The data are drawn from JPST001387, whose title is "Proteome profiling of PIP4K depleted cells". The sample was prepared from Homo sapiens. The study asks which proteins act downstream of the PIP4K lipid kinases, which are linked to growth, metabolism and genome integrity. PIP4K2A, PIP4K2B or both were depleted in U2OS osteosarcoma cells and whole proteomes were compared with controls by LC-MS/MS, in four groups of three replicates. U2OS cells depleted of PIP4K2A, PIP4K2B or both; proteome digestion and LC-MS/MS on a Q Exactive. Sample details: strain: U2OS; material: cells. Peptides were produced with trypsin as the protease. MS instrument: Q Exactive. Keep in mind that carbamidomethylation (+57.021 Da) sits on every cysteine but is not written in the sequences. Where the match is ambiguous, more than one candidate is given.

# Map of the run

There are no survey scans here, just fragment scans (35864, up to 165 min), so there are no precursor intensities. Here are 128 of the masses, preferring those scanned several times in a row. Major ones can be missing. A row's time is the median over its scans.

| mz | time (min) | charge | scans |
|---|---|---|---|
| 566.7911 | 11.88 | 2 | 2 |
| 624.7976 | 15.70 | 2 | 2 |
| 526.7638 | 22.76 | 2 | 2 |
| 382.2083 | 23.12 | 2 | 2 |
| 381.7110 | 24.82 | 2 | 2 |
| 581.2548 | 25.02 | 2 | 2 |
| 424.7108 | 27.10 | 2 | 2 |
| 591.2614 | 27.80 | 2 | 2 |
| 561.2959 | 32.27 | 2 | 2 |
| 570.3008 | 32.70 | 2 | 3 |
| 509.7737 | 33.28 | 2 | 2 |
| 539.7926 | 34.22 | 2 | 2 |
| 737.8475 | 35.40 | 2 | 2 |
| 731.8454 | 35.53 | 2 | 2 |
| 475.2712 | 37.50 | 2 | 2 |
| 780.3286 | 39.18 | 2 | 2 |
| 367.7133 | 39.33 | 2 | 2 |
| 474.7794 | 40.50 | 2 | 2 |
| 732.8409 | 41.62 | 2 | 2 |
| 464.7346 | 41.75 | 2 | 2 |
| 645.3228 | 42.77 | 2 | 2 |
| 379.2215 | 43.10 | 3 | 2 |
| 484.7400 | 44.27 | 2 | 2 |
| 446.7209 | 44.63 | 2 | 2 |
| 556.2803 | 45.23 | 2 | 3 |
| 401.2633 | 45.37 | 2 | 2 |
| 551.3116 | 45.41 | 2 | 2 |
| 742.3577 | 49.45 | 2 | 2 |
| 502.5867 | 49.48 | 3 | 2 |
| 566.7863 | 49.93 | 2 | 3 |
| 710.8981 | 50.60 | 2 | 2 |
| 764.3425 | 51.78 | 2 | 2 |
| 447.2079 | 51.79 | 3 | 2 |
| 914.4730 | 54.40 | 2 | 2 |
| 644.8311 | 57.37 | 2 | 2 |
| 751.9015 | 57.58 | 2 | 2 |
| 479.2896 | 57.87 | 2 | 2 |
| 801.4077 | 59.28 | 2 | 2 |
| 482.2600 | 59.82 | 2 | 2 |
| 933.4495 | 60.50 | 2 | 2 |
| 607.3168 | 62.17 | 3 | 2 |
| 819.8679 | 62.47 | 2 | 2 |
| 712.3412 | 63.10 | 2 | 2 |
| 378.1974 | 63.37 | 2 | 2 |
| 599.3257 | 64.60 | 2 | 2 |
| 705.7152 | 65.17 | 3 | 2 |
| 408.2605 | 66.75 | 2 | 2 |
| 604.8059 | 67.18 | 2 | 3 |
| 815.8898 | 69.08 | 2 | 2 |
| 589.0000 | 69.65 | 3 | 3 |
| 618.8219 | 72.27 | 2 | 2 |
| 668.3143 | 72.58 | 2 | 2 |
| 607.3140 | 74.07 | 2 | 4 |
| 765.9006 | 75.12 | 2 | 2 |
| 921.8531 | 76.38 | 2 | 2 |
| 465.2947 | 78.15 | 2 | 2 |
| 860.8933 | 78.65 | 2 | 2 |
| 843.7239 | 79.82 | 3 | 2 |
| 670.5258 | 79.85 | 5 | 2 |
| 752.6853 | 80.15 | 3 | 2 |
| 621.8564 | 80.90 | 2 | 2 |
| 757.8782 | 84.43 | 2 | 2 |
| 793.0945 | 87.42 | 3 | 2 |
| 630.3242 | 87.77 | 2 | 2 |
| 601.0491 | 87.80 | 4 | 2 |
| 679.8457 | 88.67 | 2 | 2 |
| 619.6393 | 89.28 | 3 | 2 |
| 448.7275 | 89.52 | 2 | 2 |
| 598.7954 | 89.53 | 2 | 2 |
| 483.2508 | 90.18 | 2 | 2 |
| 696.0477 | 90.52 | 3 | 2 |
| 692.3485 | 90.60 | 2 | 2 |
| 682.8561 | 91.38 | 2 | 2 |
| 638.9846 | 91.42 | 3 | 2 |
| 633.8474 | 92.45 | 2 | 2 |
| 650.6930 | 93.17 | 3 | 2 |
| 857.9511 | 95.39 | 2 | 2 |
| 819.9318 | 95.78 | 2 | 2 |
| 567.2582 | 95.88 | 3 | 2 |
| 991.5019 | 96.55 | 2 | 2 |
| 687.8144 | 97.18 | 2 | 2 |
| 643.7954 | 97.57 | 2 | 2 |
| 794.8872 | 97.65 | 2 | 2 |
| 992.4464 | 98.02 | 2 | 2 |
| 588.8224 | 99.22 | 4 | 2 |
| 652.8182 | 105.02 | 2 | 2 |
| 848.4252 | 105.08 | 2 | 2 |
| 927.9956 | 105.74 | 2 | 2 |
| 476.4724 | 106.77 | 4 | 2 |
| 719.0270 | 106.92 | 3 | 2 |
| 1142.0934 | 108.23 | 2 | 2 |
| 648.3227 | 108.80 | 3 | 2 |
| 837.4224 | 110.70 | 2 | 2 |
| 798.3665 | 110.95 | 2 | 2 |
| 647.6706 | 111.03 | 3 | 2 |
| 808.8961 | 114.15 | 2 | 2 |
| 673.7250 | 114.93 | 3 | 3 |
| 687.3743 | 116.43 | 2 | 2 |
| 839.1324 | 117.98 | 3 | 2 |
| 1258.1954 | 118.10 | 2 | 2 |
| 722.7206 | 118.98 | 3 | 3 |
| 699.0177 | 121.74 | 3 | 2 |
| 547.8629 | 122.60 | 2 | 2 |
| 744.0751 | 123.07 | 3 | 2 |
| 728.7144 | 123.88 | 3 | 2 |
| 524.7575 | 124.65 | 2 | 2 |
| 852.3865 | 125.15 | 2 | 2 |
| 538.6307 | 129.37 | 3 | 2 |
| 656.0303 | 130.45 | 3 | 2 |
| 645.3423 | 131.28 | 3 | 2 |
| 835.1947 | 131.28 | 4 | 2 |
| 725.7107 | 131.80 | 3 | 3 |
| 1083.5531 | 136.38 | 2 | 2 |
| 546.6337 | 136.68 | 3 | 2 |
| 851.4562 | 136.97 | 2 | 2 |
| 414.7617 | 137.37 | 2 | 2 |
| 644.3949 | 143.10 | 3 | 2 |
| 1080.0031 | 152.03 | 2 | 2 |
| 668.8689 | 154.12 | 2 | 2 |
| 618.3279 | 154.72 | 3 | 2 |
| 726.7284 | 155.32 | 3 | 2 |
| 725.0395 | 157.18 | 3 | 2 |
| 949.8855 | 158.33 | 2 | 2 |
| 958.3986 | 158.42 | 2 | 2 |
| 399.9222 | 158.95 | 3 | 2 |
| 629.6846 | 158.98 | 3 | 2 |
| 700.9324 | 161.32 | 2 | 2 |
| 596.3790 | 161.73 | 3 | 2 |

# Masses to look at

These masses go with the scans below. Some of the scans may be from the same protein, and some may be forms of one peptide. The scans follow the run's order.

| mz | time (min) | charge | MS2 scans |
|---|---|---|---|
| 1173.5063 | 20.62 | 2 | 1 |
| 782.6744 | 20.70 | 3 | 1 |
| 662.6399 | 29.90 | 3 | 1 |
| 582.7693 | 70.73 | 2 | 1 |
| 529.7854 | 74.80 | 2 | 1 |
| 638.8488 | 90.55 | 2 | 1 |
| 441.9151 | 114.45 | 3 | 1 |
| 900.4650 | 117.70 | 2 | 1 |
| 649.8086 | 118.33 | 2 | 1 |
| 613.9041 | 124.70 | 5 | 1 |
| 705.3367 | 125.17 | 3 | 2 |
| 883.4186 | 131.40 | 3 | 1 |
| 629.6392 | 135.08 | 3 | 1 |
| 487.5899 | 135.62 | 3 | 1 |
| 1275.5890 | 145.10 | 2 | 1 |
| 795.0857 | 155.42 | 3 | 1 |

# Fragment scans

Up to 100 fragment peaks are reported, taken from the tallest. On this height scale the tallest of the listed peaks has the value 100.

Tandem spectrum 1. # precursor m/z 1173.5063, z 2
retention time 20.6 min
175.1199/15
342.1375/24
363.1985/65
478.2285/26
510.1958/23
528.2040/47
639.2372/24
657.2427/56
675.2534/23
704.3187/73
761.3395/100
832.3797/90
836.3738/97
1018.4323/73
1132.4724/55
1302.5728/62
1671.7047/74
Annotation: y(1) +R at 175.1199, y(3) +ST at 363.1985, y(4) +D at 478.2285, y(6) +PE at 704.3187, y(7) +G at 761.3395, y(8) +A at 832.3797, y(10) +GE at 1018.4323, y(11) +N at 1132.4724, y(13) +GL at 1302.5728, y(17)^2+ at 836.3738, b(8) at 675.2534, b(5)-18 at 342.1375, b(7)-18 at 528.2040, b(8)-18 at 657.2427
Call: SGGGTGEEPGSQGLNGEAGPEDSTR
Match confidence: fairly confident, 90%
Protein: Protein phosphatase 1G (PPM1G, O15355)

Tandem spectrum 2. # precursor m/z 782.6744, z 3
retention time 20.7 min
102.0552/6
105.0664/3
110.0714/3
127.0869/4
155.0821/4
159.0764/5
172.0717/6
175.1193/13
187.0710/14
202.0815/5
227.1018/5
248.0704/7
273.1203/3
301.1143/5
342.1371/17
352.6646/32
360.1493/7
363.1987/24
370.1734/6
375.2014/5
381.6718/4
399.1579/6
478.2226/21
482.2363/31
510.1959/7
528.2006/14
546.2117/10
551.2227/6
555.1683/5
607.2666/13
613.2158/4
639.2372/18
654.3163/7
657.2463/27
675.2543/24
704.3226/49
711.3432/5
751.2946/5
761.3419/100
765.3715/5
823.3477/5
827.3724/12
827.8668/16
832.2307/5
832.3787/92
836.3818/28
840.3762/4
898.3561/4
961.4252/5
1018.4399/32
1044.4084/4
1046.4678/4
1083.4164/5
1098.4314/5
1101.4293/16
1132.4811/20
Same neutral mass as scan 1, in a different charge state and at about the same time. Shared peaks include scan 1's y(3), y(4), y(6), y(7), y(8), y(10), y(11) and y(17)^2+.
Annotation: y(1) +R at 175.1193, y(3) +ST at 363.1987, y(4) +D at 478.2226, y(5) +E at 607.2666, y(6) +P at 704.3226, y(6)^2+ at 352.6646, y(7) +G at 761.3419, y(8) +A at 832.3787, y(9) +E at 961.4252, y(10) +G at 1018.4399, y(11) +N at 1132.4811, y(17)^2+ at 836.3818, b(3) +SGG at 202.0815, b(5) +GT at 360.1493, b(7) +GE at 546.2117, b(8) +E at 675.2543, b(12) at 1044.4084, b(13) +G at 1101.4293, y(17)-18^2+ at 827.3724, y(17)-17^2+ at 827.8668, b(5)-18 at 342.1371, b(6)-18 at 399.1579, b(7)-18 at 528.2006, b(8)-18 at 657.2463, b(11)-18 at 898.3561, b(13)-18 at 1083.4164, int PG-28 at 127.0869, int PG at 155.0821, int GT at 159.0764, int NG at 172.0717, int GE at 187.0710, int EP at 227.1018, int GSQ at 273.1203, int NGE at 301.1143, int PGSQ at 370.1734, immonium E at 102.0552
Call: SGGGTGEEPGSQGLNGEAGPEDSTR
Match confidence: confident, 99%
Protein: Protein phosphatase 1G (PPM1G, O15355)

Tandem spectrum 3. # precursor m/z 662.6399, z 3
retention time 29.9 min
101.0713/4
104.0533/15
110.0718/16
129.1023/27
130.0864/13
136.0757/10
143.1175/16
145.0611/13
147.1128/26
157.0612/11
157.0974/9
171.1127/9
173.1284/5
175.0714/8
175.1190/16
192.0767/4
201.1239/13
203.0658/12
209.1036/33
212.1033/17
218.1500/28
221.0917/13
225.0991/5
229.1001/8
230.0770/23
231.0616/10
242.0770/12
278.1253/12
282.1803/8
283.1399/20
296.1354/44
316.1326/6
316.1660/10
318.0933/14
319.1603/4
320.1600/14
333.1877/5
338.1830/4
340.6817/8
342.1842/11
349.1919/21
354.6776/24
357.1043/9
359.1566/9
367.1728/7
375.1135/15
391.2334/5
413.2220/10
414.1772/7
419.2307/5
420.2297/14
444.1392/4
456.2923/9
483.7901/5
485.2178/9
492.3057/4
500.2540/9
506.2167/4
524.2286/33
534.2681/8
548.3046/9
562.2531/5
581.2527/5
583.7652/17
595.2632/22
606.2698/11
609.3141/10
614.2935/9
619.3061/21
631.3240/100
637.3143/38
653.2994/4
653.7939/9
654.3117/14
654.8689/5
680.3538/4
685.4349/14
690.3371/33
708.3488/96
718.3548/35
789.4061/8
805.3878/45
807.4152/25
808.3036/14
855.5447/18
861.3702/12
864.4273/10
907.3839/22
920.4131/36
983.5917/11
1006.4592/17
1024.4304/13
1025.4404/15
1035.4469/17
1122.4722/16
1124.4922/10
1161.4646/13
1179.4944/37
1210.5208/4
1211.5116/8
Annotation: y(1) +K at 147.1128, y(2) +A at 218.1500, y(3) +M at 349.1919, y(4) +A at 420.2297, y(5) +N at 534.2681, y(6) +P at 631.3240, y(6)^2+ at 316.1660, y(7) +S at 718.3548, y(8) +S at 805.3878, y(9) +D at 920.4131, y(10) +D at 1035.4469, y(11) +S at 1122.4722, y(12) +G at 1179.4944, b(2) +AH at 209.1036, b(3) +S at 296.1354, b(5) +PM at 524.2286, b(6) +I at 637.3143, b(6)^2+ at 319.1603, b(7) +A at 708.3488, b(7)^2+ at 354.6776, b(8) +V at 807.4152, y(1)-18 at 129.1023, y(1)-17 at 130.0864, y(2)-17 at 201.1239, y(6)-17 at 614.2935, b(3)-18 at 278.1253, b(5)-18 at 506.2167, b(6)-18 at 619.3061, b(7)-18 at 690.3371, b(8)-18 at 789.4061, a(6) at 609.3141, a(7) at 680.3538, int AV-28 at 143.1175, int GS at 145.0611, int SS-18 at 157.0612, int VG at 157.0974, int AV at 171.1127, int SS at 175.0714, int SD at 203.0658, int PN at 212.1033, int HS at 225.0991, int PM at 229.1001, int DD at 231.0616, int PNA at 283.1399, int SPM at 316.1326, int SDD at 318.0933, int PMI at 342.1842, int VGSD at 359.1566, int GSDD at 375.1135, int PMIA at 413.2220, int PNAM at 414.1772, int PNAMA at 485.2178, immonium M at 104.0533, immonium H at 110.0718
Call: AHSPMIAVGSDDSSPNAMAK
Match confidence: confident, 99%
Protein: Nucleoporin SEH1 (SEH1L, Q96EE3)

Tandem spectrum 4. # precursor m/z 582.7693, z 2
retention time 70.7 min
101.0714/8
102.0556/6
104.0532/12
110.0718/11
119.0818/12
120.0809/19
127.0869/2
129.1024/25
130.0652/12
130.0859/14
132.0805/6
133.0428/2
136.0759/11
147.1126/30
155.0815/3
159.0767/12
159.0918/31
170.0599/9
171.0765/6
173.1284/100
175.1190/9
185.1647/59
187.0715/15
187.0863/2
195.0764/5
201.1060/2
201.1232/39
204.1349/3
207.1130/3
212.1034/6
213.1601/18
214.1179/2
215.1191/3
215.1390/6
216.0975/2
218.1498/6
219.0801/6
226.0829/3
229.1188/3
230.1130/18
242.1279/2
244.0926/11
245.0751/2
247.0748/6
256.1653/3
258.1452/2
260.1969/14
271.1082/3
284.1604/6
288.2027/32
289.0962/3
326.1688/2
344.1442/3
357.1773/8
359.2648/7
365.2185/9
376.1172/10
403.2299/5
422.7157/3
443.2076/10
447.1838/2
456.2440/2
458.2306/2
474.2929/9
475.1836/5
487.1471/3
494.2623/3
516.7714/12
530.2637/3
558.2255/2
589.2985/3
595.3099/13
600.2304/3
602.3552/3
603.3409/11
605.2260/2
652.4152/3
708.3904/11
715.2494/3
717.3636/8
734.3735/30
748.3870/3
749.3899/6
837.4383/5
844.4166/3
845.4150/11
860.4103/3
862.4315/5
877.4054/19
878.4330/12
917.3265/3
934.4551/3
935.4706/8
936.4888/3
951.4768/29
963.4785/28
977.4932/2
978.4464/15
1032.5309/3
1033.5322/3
Annotation: y(1) +R at 175.1190, y(2) +L at 288.2027, y(3) +D at 403.2299, y(5) +QW at 717.3636, y(6) +C at 877.4054, y(7) +T at 978.4464, immonium Q at 101.0714, immonium C(cam) at 133.0428, immonium W at 159.0918
Call: WTCQWDLR
Match confidence: fairly confident, 90%
Protein: Plexin-B2 (PLXNB2, O15031)

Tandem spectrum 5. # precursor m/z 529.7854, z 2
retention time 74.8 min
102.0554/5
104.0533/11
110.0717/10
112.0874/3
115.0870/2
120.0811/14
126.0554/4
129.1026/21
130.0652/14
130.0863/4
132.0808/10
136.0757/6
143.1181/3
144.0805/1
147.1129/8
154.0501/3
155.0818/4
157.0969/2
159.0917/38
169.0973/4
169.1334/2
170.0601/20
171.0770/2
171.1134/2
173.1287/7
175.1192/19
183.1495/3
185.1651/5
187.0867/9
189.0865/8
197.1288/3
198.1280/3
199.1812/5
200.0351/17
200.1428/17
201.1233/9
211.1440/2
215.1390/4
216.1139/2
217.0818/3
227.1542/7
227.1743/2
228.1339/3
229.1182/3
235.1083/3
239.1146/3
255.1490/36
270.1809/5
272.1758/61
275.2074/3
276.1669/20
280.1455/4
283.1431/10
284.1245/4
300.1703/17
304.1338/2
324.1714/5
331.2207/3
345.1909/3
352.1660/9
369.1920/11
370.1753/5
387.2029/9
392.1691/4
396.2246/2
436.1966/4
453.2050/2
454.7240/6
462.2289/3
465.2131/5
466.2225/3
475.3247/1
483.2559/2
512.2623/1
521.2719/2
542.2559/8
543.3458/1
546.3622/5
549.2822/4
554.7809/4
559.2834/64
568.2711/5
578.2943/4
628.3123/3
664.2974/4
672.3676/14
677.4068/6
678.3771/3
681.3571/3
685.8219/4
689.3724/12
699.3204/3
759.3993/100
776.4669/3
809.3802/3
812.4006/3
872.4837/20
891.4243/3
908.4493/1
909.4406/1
Annotation: y(1) +R at 175.1192, y(2) +T at 276.1669, y(4) +GE at 462.2289, y(5) +P at 559.2834, y(5)^2+ at 280.1455, y(6) +L at 672.3676, y(7) +S at 759.3993, y(8) +L at 872.4837, b(2) +WL at 300.1703, b(3) +S at 387.2029, y(5)-17 at 542.2559, b(3)-18 at 369.1920, a(2) at 272.1758, p-17^2+ at 521.2719, int PG at 155.0818, int LS-28 at 173.1287, int LP-28 at 183.1495, int LS at 201.1233, int LP at 211.1440, int PGE at 284.1245, immonium E at 102.0554, immonium R-17 at 112.0874, immonium W at 159.0917
Call: WLSLPGETR
Match confidence: confident, 99%
Protein: Beta-galactosidase (lacZ, P00722, Escherichia coli)

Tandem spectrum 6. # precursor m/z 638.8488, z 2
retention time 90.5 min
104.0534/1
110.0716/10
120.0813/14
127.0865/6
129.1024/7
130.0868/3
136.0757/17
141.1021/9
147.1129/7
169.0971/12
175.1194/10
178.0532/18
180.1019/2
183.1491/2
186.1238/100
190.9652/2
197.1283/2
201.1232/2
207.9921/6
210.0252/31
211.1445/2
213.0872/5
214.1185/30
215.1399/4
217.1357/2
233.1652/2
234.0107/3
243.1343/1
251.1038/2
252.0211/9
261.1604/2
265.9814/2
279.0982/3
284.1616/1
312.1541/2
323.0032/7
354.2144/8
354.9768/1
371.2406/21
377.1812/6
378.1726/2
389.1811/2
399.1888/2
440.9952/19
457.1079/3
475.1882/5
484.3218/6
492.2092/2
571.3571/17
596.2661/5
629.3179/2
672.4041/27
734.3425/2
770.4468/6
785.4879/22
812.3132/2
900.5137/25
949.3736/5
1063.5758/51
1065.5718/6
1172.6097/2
Annotation: y(1) +R at 175.1194, y(3) +PV at 371.2406, y(4) +I at 484.3218, y(5) +S at 571.3571, y(6) +T at 672.4041, y(7) +L at 785.4879, y(8) +D at 900.5137, y(9) +Y at 1063.5758, b(2) +NV at 214.1185, b(3) +Y at 377.1812, b(4) +D at 492.2092, y(3)-17 at 354.2144, a(2) at 186.1238, int IP-28 at 183.1491, int PV at 197.1283, int SI at 201.1232, int IP at 211.1445, int LT at 215.1399, int YD-28 at 251.1038, int YD at 279.0982, immonium Y at 136.0757
Call: NVYDLTSIPVR
Match confidence: confident, 99%
Protein: FAS-associated factor 1 (FAF1, Q9UNN5)

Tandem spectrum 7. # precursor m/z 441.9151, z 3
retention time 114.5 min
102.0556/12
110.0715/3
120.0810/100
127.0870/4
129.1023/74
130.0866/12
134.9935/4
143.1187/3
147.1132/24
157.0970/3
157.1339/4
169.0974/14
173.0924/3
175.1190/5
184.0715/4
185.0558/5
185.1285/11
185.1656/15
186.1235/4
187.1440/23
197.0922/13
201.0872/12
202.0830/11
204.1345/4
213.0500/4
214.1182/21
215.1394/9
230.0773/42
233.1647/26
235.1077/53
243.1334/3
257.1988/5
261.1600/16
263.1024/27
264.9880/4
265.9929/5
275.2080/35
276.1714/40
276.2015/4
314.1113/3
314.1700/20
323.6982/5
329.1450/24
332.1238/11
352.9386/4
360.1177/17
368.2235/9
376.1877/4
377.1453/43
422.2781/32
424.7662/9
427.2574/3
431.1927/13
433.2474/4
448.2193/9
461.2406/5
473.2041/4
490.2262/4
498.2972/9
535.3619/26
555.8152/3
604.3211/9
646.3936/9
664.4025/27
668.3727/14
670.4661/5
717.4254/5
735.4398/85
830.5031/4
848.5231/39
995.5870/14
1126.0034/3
Annotation: y(1) +K at 147.1132, y(2) +K at 275.2080, y(3) +F at 422.2781, y(4) +I at 535.3619, y(5) +E at 664.4025, y(6) +A at 735.4398, y(6)^2+ at 368.2235, y(7) +L at 848.5231, y(7)^2+ at 424.7662, y(8) +F at 995.5870, y(8)^2+ at 498.2972, y(9)^2+ +D at 555.8152, b(2) +VN at 214.1182, b(3) +D at 329.1450, y(1)-18 at 129.1023, y(1)-17 at 130.0866, y(2)-18 at 257.1988, y(5)-18 at 646.3936, y(5)-18^2+ at 323.6982, y(6)-18 at 717.4254, y(10)-17^2+ at 604.3211, b(2)-17 at 197.0922, a(2) at 186.1235, int LA-28 at 157.1339, int AE-28 at 173.0924, int LA at 185.1285, int AE at 201.0872, int ND-28 at 202.0830, int EI-28 at 215.1394, int ND at 230.0773, int FL-28 at 233.1647, int DF-28 at 235.1077, int EI at 243.1334, int FL at 261.1600, int DF at 263.1024, int FK at 276.1714, int LAE at 314.1700, int DFL at 376.1877, int NDF at 377.1453, int LAEI at 427.2574, int FLAE at 461.2406, int NDFL at 490.2262, immonium E at 102.0556, immonium F at 120.0810
Call: VNDFLAEIFKK
Match confidence: confident, 99%
Protein: Cytoskeleton-associated protein 5 (CKAP5, Q14008)

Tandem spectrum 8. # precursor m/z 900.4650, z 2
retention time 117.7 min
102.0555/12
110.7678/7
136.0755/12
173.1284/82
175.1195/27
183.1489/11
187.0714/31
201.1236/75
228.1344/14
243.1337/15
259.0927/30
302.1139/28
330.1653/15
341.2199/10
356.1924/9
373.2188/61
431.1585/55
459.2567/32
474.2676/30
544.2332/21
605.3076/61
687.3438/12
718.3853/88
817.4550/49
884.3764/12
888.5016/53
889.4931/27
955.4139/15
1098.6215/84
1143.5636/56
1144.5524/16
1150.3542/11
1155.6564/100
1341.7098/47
Annotation: y(1) +R at 175.1195, y(3) +PT at 373.2188, y(4) +T at 474.2676, y(5) +M at 605.3076, y(6) +I at 718.3853, y(7) +V at 817.4550, y(8) +A at 888.5016, y(10) +PI at 1098.6215, y(11) +G at 1155.6564, y(13) +GE at 1341.7098, b(2) +SL at 201.1236, b(3) +E at 330.1653, y(3)-17 at 356.1924, a(2) at 173.1284, int EG at 187.0714, int LE at 243.1337, int EE at 259.0927, immonium E at 102.0555
Call: SLEEGEGPIAVIMTPTR
Match confidence: confident, 99%
Protein: Probable ATP-dependent RNA helicase DDX46 (DDX46, Q7L014)

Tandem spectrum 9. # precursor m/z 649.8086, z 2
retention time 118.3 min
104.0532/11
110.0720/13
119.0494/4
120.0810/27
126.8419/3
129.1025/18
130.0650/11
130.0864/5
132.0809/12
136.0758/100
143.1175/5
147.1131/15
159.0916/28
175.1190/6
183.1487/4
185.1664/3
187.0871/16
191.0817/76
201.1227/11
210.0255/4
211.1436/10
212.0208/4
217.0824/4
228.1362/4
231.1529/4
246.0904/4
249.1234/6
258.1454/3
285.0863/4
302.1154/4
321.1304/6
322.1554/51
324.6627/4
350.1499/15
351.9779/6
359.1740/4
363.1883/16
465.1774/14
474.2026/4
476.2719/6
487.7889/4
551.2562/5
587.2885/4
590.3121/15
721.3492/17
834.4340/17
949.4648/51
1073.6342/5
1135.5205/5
Annotation: y(1) +K at 147.1131, y(3) +SE at 363.1883, y(4) +L at 476.2719, y(5) +N at 590.3121, y(6) +M at 721.3492, y(7) +L at 834.4340, y(8) +D at 949.4648, b(2) +YW at 350.1499, b(3) +D at 465.1774, y(1)-18 at 129.1025, y(1)-17 at 130.0864, y(2)-18 at 258.1454, a(2) at 322.1554, int LS at 201.1227, int SE at 217.0824, int NL at 228.1362, int MN at 246.0904, int WD at 302.1154, int LMN at 359.1740, int DLMN at 474.2026, immonium M at 104.0532, immonium Y at 136.0758, immonium W at 159.0916
Call: YWDLMNLSEK
Match confidence: confident, 99%
Protein: GTP-binding protein 4 (GTPBP4, Q9BZE4)

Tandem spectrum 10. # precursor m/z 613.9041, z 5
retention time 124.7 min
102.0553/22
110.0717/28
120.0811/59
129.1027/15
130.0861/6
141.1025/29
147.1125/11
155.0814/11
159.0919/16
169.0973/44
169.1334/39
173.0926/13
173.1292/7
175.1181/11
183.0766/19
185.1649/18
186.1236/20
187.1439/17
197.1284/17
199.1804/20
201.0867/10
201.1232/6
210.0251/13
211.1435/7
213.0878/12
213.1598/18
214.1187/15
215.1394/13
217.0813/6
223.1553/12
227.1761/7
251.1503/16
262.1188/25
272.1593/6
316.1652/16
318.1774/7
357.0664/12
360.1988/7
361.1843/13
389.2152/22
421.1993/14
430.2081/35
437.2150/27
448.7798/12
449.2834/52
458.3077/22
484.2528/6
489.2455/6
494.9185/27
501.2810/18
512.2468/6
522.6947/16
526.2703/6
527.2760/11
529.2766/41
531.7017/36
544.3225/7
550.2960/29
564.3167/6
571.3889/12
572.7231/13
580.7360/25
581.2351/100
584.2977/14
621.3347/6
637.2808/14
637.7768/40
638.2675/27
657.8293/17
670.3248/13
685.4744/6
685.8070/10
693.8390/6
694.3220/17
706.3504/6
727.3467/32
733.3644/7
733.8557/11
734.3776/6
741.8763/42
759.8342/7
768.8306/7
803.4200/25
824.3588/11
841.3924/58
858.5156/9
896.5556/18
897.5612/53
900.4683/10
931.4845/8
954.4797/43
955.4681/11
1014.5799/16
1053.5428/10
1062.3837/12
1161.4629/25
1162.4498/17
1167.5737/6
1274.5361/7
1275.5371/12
Annotation: none made
Call: none found

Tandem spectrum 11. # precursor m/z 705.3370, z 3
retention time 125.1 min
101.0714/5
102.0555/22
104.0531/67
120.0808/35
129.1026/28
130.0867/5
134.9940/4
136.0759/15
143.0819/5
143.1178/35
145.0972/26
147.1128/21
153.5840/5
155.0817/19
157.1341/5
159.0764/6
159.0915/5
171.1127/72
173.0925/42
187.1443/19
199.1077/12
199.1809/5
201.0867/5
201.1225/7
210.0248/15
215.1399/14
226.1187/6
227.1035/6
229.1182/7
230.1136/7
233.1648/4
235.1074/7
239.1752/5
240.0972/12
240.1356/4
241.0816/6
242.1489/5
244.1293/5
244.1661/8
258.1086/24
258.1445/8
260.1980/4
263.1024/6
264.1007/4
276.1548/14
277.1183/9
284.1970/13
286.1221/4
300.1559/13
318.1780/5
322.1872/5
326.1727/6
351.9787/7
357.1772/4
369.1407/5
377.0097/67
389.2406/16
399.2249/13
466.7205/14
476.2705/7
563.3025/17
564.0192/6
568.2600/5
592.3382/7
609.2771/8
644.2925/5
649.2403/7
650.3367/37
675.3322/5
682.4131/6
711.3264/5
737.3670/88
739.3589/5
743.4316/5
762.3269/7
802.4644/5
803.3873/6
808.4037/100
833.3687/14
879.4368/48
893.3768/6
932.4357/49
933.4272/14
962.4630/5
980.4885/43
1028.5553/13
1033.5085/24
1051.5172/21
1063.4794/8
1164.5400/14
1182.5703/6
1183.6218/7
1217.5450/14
Annotation: y(1) +K at 147.1128, y(2) +E at 276.1548, y(3) +L at 389.2406, y(4) +S at 476.2705, y(5) +S at 563.3025, y(6) +S at 650.3367, y(7) +S at 737.3670, y(8) +A at 808.4037, y(9) +A at 879.4368, y(10) +T at 980.4885, y(11) +A at 1051.5172, y(12) +M at 1182.5703, b(2) +VA at 171.1127, b(3) +L at 284.1970, b(4) +D at 399.2249, b(6) +FE at 675.3322, b(7) +Q at 803.3873, b(8) +E at 932.4357, b(9) +M at 1063.4794, y(1)-18 at 129.1026, y(1)-17 at 130.0867, y(2)-18 at 258.1445, y(11)-18 at 1033.5085, y(14)-18^2+ at 711.3264, b(11)-18 at 1217.5450, a(2) at 143.1178, int AA at 143.0819, int AT-28 at 145.0972, int AT-18 at 155.0817, int AS at 159.0764, int AT at 173.0925, int SL at 201.1225, int ATA-18 at 226.1187, int LD at 229.1182, int AAS at 230.1136, int DF-28 at 235.1074, int EQ-18 at 240.0972, int ATA at 244.1293, int EQ at 258.1086, int DF at 263.1024, int FE at 277.1183, int ALD at 300.1559, immonium Q at 101.0714, immonium E at 102.0555, immonium M at 104.0531, immonium F at 120.0808
Call: VALDFEQEMATAASSSSLEK
Match confidence: confident, 99%
Protein: Actin, cytoplasmic 1 (ACTB, P60709) (or a close relative)

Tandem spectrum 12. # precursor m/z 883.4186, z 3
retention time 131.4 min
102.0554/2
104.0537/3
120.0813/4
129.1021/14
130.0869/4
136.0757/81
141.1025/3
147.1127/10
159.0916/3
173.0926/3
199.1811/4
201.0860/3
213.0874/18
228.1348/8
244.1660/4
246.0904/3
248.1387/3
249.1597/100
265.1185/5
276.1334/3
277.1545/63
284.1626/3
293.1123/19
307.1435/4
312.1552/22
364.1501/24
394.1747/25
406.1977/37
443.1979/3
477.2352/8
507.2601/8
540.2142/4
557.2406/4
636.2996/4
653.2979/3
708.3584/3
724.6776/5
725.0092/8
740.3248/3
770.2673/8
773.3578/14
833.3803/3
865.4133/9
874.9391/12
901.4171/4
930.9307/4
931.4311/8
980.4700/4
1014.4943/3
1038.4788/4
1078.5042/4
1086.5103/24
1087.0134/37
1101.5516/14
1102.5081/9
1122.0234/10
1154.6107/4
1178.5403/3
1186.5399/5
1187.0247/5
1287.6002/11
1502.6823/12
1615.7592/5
Annotation: y(1) +K at 147.1127, y(2) +C at 307.1435, y(3) +S at 394.1747, y(4) +I at 507.2601, y(5) +E at 636.2996, y(6) +H at 773.3578, y(7) +Q at 901.4171, y(8) +L at 1014.4943, y(9) +S at 1101.5516, y(10) +W at 1287.6002, y(12) +SQ at 1502.6823, y(13) +L at 1615.7592, y(14)^2+ +N at 865.4133, y(15)^2+ +M at 930.9307, y(16)^2+ +V at 980.4700, y(18)^2+ +PD at 1086.5103, y(19)^2+ +A at 1122.0234, y(20)^2+ +E at 1186.5399, b(2) +IY at 277.1545, b(3) +E at 406.1977, b(4) +A at 477.2352, y(1)-18 at 129.1021, y(1)-17 at 130.0869, a(2) at 249.1597, int EA-28 at 173.0926, int EA at 201.0860, int PD at 213.0874, int NL at 228.1348, int MN at 246.0904, int YE-28 at 265.1185, int YE at 293.1123, int PDV at 312.1552, int YEA at 364.1501, int PDVMN at 557.2406, immonium E at 102.0554, immonium M at 104.0537, immonium Y at 136.0757, immonium W at 159.0916, y(15)^2+ isotope at 931.4311, y(18)^2+ isotope at 1087.0134
Call: IYEAPDVMNLSQWSLQHEISCK
Match confidence: confident, 99%
Protein: Nucleoporin SEH1 (SEH1L, Q96EE3)

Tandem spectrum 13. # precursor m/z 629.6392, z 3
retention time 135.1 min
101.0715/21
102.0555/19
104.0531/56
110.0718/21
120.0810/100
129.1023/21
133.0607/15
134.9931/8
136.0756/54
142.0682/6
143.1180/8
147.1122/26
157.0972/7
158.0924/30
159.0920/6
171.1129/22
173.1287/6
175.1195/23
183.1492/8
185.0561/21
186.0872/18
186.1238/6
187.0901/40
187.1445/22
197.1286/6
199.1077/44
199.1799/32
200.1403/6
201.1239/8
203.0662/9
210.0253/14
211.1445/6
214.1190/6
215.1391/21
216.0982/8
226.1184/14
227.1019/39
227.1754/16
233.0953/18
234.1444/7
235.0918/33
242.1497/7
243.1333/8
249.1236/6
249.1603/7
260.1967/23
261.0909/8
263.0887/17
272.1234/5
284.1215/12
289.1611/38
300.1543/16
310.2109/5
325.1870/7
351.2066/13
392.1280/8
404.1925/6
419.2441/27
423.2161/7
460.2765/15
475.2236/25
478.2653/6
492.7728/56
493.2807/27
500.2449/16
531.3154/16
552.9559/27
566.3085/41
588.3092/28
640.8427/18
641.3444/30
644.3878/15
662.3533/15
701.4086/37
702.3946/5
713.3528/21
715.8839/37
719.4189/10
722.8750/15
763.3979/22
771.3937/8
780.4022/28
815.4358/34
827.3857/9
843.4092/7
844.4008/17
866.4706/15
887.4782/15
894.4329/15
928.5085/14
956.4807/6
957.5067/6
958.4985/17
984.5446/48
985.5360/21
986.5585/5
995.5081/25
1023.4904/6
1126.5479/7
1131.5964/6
Annotation: y(1) +R at 175.1195, y(3) +PF at 419.2441, y(5) +PK at 644.3878, y(6) +G at 701.4086, y(6)^2+ at 351.2066, y(7) +W at 887.4782, y(8) +P at 984.5446, y(8)^2+ at 492.7728, y(9) +F at 1131.5964, y(9)^2+ at 566.3085, y(12)^2+ +GLE at 715.8839, y(13)^2+ +E at 780.4022, y(14)^3+ +P at 552.9559, y(1)-17 at 158.0924, y(13)-18^2+ at 771.3937, a(2) at 203.0662, int PEG at 284.1215, int EGL at 300.1543, immonium E at 102.0555, immonium F at 120.0810, immonium W at 159.0920
Call: DDPEGLEFPWGPKPFR
Match confidence: confident, 99%
Protein: Nucleoredoxin (NXN, Q6DKJ4)

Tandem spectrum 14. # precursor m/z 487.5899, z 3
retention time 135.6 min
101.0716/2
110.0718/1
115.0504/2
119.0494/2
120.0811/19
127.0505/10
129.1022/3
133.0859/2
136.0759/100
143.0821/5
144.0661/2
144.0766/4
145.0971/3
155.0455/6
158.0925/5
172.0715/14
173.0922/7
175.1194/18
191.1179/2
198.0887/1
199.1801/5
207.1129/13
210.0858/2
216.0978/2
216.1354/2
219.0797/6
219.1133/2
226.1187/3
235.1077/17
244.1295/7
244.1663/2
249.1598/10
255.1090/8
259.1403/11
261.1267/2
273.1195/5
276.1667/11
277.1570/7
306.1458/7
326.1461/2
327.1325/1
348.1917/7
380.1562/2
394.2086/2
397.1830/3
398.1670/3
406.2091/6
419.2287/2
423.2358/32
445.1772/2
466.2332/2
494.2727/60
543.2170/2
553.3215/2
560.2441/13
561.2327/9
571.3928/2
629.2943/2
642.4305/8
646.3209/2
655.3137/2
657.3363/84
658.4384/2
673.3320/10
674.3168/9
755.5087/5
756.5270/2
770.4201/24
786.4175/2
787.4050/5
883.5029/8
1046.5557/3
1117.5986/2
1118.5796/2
Annotation: y(1) +R at 175.1194, y(2) +T at 276.1667, y(3) +F at 423.2358, y(4) +A at 494.2727, y(5) +Y at 657.3363, y(6) +L at 770.4201, y(7) +L at 883.5029, y(9) +AY at 1117.5986, b(2) +GN at 172.0715, b(3) +T at 273.1195, y(1)-17 at 158.0925, y(2)-17 at 259.1403, y(3)-17 at 406.2091, b(2)-17 at 155.0455, b(3)-18 at 255.1090, b(4)-18 at 326.1461, b(4)-17 at 327.1325, b(5)-18 at 397.1830, b(5)-17 at 398.1670, b(6)-18 at 560.2441, b(6)-17 at 561.2327, b(7)-18 at 673.3320, b(7)-17 at 674.3168, b(8)-18 at 786.4175, b(8)-17 at 787.4050, a(2) at 144.0766, int AA at 143.0821, int TA-28 at 145.0971, int TA at 173.0922, int AF-28 at 191.1179, int NT-18 at 198.0887, int AY-28 at 207.1129, int NT at 216.0978, int AF at 219.1133, int TAA-18 at 226.1187, int AY at 235.1077, int TAA at 244.1295, int YL-28 at 249.1598, int YL at 277.1570, int AAY at 306.1458, int AYL at 348.1917, int AAYL at 419.2287, immonium F at 120.0811, immonium Y at 136.0759
Call: GNTAAYLLYAFTR
Match confidence: confident, 99%
Protein: Arginine--tRNA ligase, cytoplasmic (RARS1, P54136)

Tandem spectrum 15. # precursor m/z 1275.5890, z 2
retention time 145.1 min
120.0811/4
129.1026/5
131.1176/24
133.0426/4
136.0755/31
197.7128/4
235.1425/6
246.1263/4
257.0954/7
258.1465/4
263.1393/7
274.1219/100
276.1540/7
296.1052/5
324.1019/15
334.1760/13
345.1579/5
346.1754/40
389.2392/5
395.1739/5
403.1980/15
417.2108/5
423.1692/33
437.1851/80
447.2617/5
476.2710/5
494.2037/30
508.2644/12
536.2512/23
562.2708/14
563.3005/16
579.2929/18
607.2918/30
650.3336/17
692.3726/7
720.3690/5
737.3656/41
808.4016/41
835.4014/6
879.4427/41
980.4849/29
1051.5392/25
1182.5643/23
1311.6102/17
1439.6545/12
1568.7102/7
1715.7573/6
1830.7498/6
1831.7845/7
Compared with scan 11, the neutral mass is about 436.17 Da heavier. Recurring here: that scan's y(5), y(6), y(7), y(8), y(9), y(10), y(11) and y(12). Moved by the same mass: scan 11's b(2) to 607.2918 (b(5) here), b(3) to 720.3690 (b(6) here), b(4) to 835.4014 (b(7) here).
Annotation: y(2) +EK at 276.1540, y(3) +L at 389.2392, y(4) +S at 476.2710, y(5) +S at 563.3005, y(6) +S at 650.3336, y(7) +S at 737.3656, y(8) +A at 808.4016, y(9) +A at 879.4427, y(10) +T at 980.4849, y(11) +A at 1051.5392, y(12) +M at 1182.5643, y(13) +E at 1311.6102, y(14) +Q at 1439.6545, y(15) +E at 1568.7102, y(16) +F at 1715.7573, b(2) +LC at 274.1219, b(3) +Y at 437.1851, b(4) +V at 536.2512, b(5) +A at 607.2918, b(6) +L at 720.3690, b(7) +D at 835.4014, y(1)-18 at 129.1026, y(2)-18 at 258.1465, a(2) at 246.1263, a(5) at 579.2929, int YV-28 at 235.1425, int YV at 263.1393, int CY-28 at 296.1052, int CY at 324.1019, int YVA at 334.1760, int CYV at 423.1692, int YVAL at 447.2617, int CYVA at 494.2037, immonium F at 120.0811, immonium C(cam) at 133.0426, immonium Y at 136.0755
Call: LCYVALDFEQEMATAASSSSLEK
Match confidence: confident, 99%
Protein: Actin, cytoplasmic 1 (ACTB, P60709) (or a close relative)

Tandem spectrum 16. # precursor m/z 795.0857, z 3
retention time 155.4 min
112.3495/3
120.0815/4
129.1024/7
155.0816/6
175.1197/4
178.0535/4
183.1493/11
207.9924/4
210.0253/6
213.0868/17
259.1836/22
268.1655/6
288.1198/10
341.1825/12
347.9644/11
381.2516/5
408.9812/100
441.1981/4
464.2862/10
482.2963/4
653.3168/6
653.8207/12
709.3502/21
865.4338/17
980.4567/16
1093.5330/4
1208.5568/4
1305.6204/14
Annotation: y(1) +R at 175.1197, y(5) at 709.3502, y(7) +GV at 865.4338, y(8) +D at 980.4567, y(9) +L at 1093.5330, y(10) +D at 1208.5568, y(11) +P at 1305.6204, y(11)^2+ at 653.3168, b(3) +ETG at 288.1198, b(2)-18 at 213.0868, int PGL at 268.1655, int PGLLT at 482.2963
Call: ETGVPGLLTPLPDLDGVYELER
Match confidence: fairly confident, 90%
Protein: 2-(3-amino-3-carboxypropyl)histidine synthase subunit 2 (DPH2, Q9BQC3)

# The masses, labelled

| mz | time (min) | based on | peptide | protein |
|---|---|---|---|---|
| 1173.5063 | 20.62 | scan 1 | SGGGTGEEPGSQGLNGEAGPEDSTR | PPM1G |
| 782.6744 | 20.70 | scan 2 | SGGGTGEEPGSQGLNGEAGPEDSTR | PPM1G |
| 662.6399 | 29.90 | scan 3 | AHSPMIAVGSDDSSPNAMAK | SEH1L |
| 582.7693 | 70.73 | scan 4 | WTCQWDLR | PLXNB2 |
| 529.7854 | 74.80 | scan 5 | WLSLPGETR | lacZ |
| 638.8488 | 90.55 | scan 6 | NVYDLTSIPVR | FAF1 |
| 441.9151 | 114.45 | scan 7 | VNDFLAEIFKK | CKAP5 |
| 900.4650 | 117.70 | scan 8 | SLEEGEGPIAVIMTPTR | DDX46 |
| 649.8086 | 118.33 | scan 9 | YWDLMNLSEK | GTPBP4 |
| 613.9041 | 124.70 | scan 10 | unknown | - |
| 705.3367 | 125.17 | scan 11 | VALDFEQEMATAASSSSLEK | ACTB (or a close relative) |
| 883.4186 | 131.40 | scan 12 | IYEAPDVMNLSQWSLQHEISCK | SEH1L |
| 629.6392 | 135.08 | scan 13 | DDPEGLEFPWGPKPFR | NXN |
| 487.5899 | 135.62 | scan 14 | GNTAAYLLYAFTR | RARS1 |
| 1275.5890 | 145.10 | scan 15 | LCYVALDFEQEMATAASSSSLEK | ACTB (or a close relative) |
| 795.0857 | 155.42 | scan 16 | ETGVPGLLTPLPDLDGVYELER | DPH2 |

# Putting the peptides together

- Scans 3 and 12: 2 peptides of Nucleoporin SEH1 (SEH1L, Q96EE3). These scans cover residues 141-162 and 177-196 of its 360 residues.
- Scans 11 and 15: 2 peptides of Actin, cytoplasmic 1 (ACTB, P60709). These scans cover residues 216-238 of its 375 residues. Each could also come from a close relative.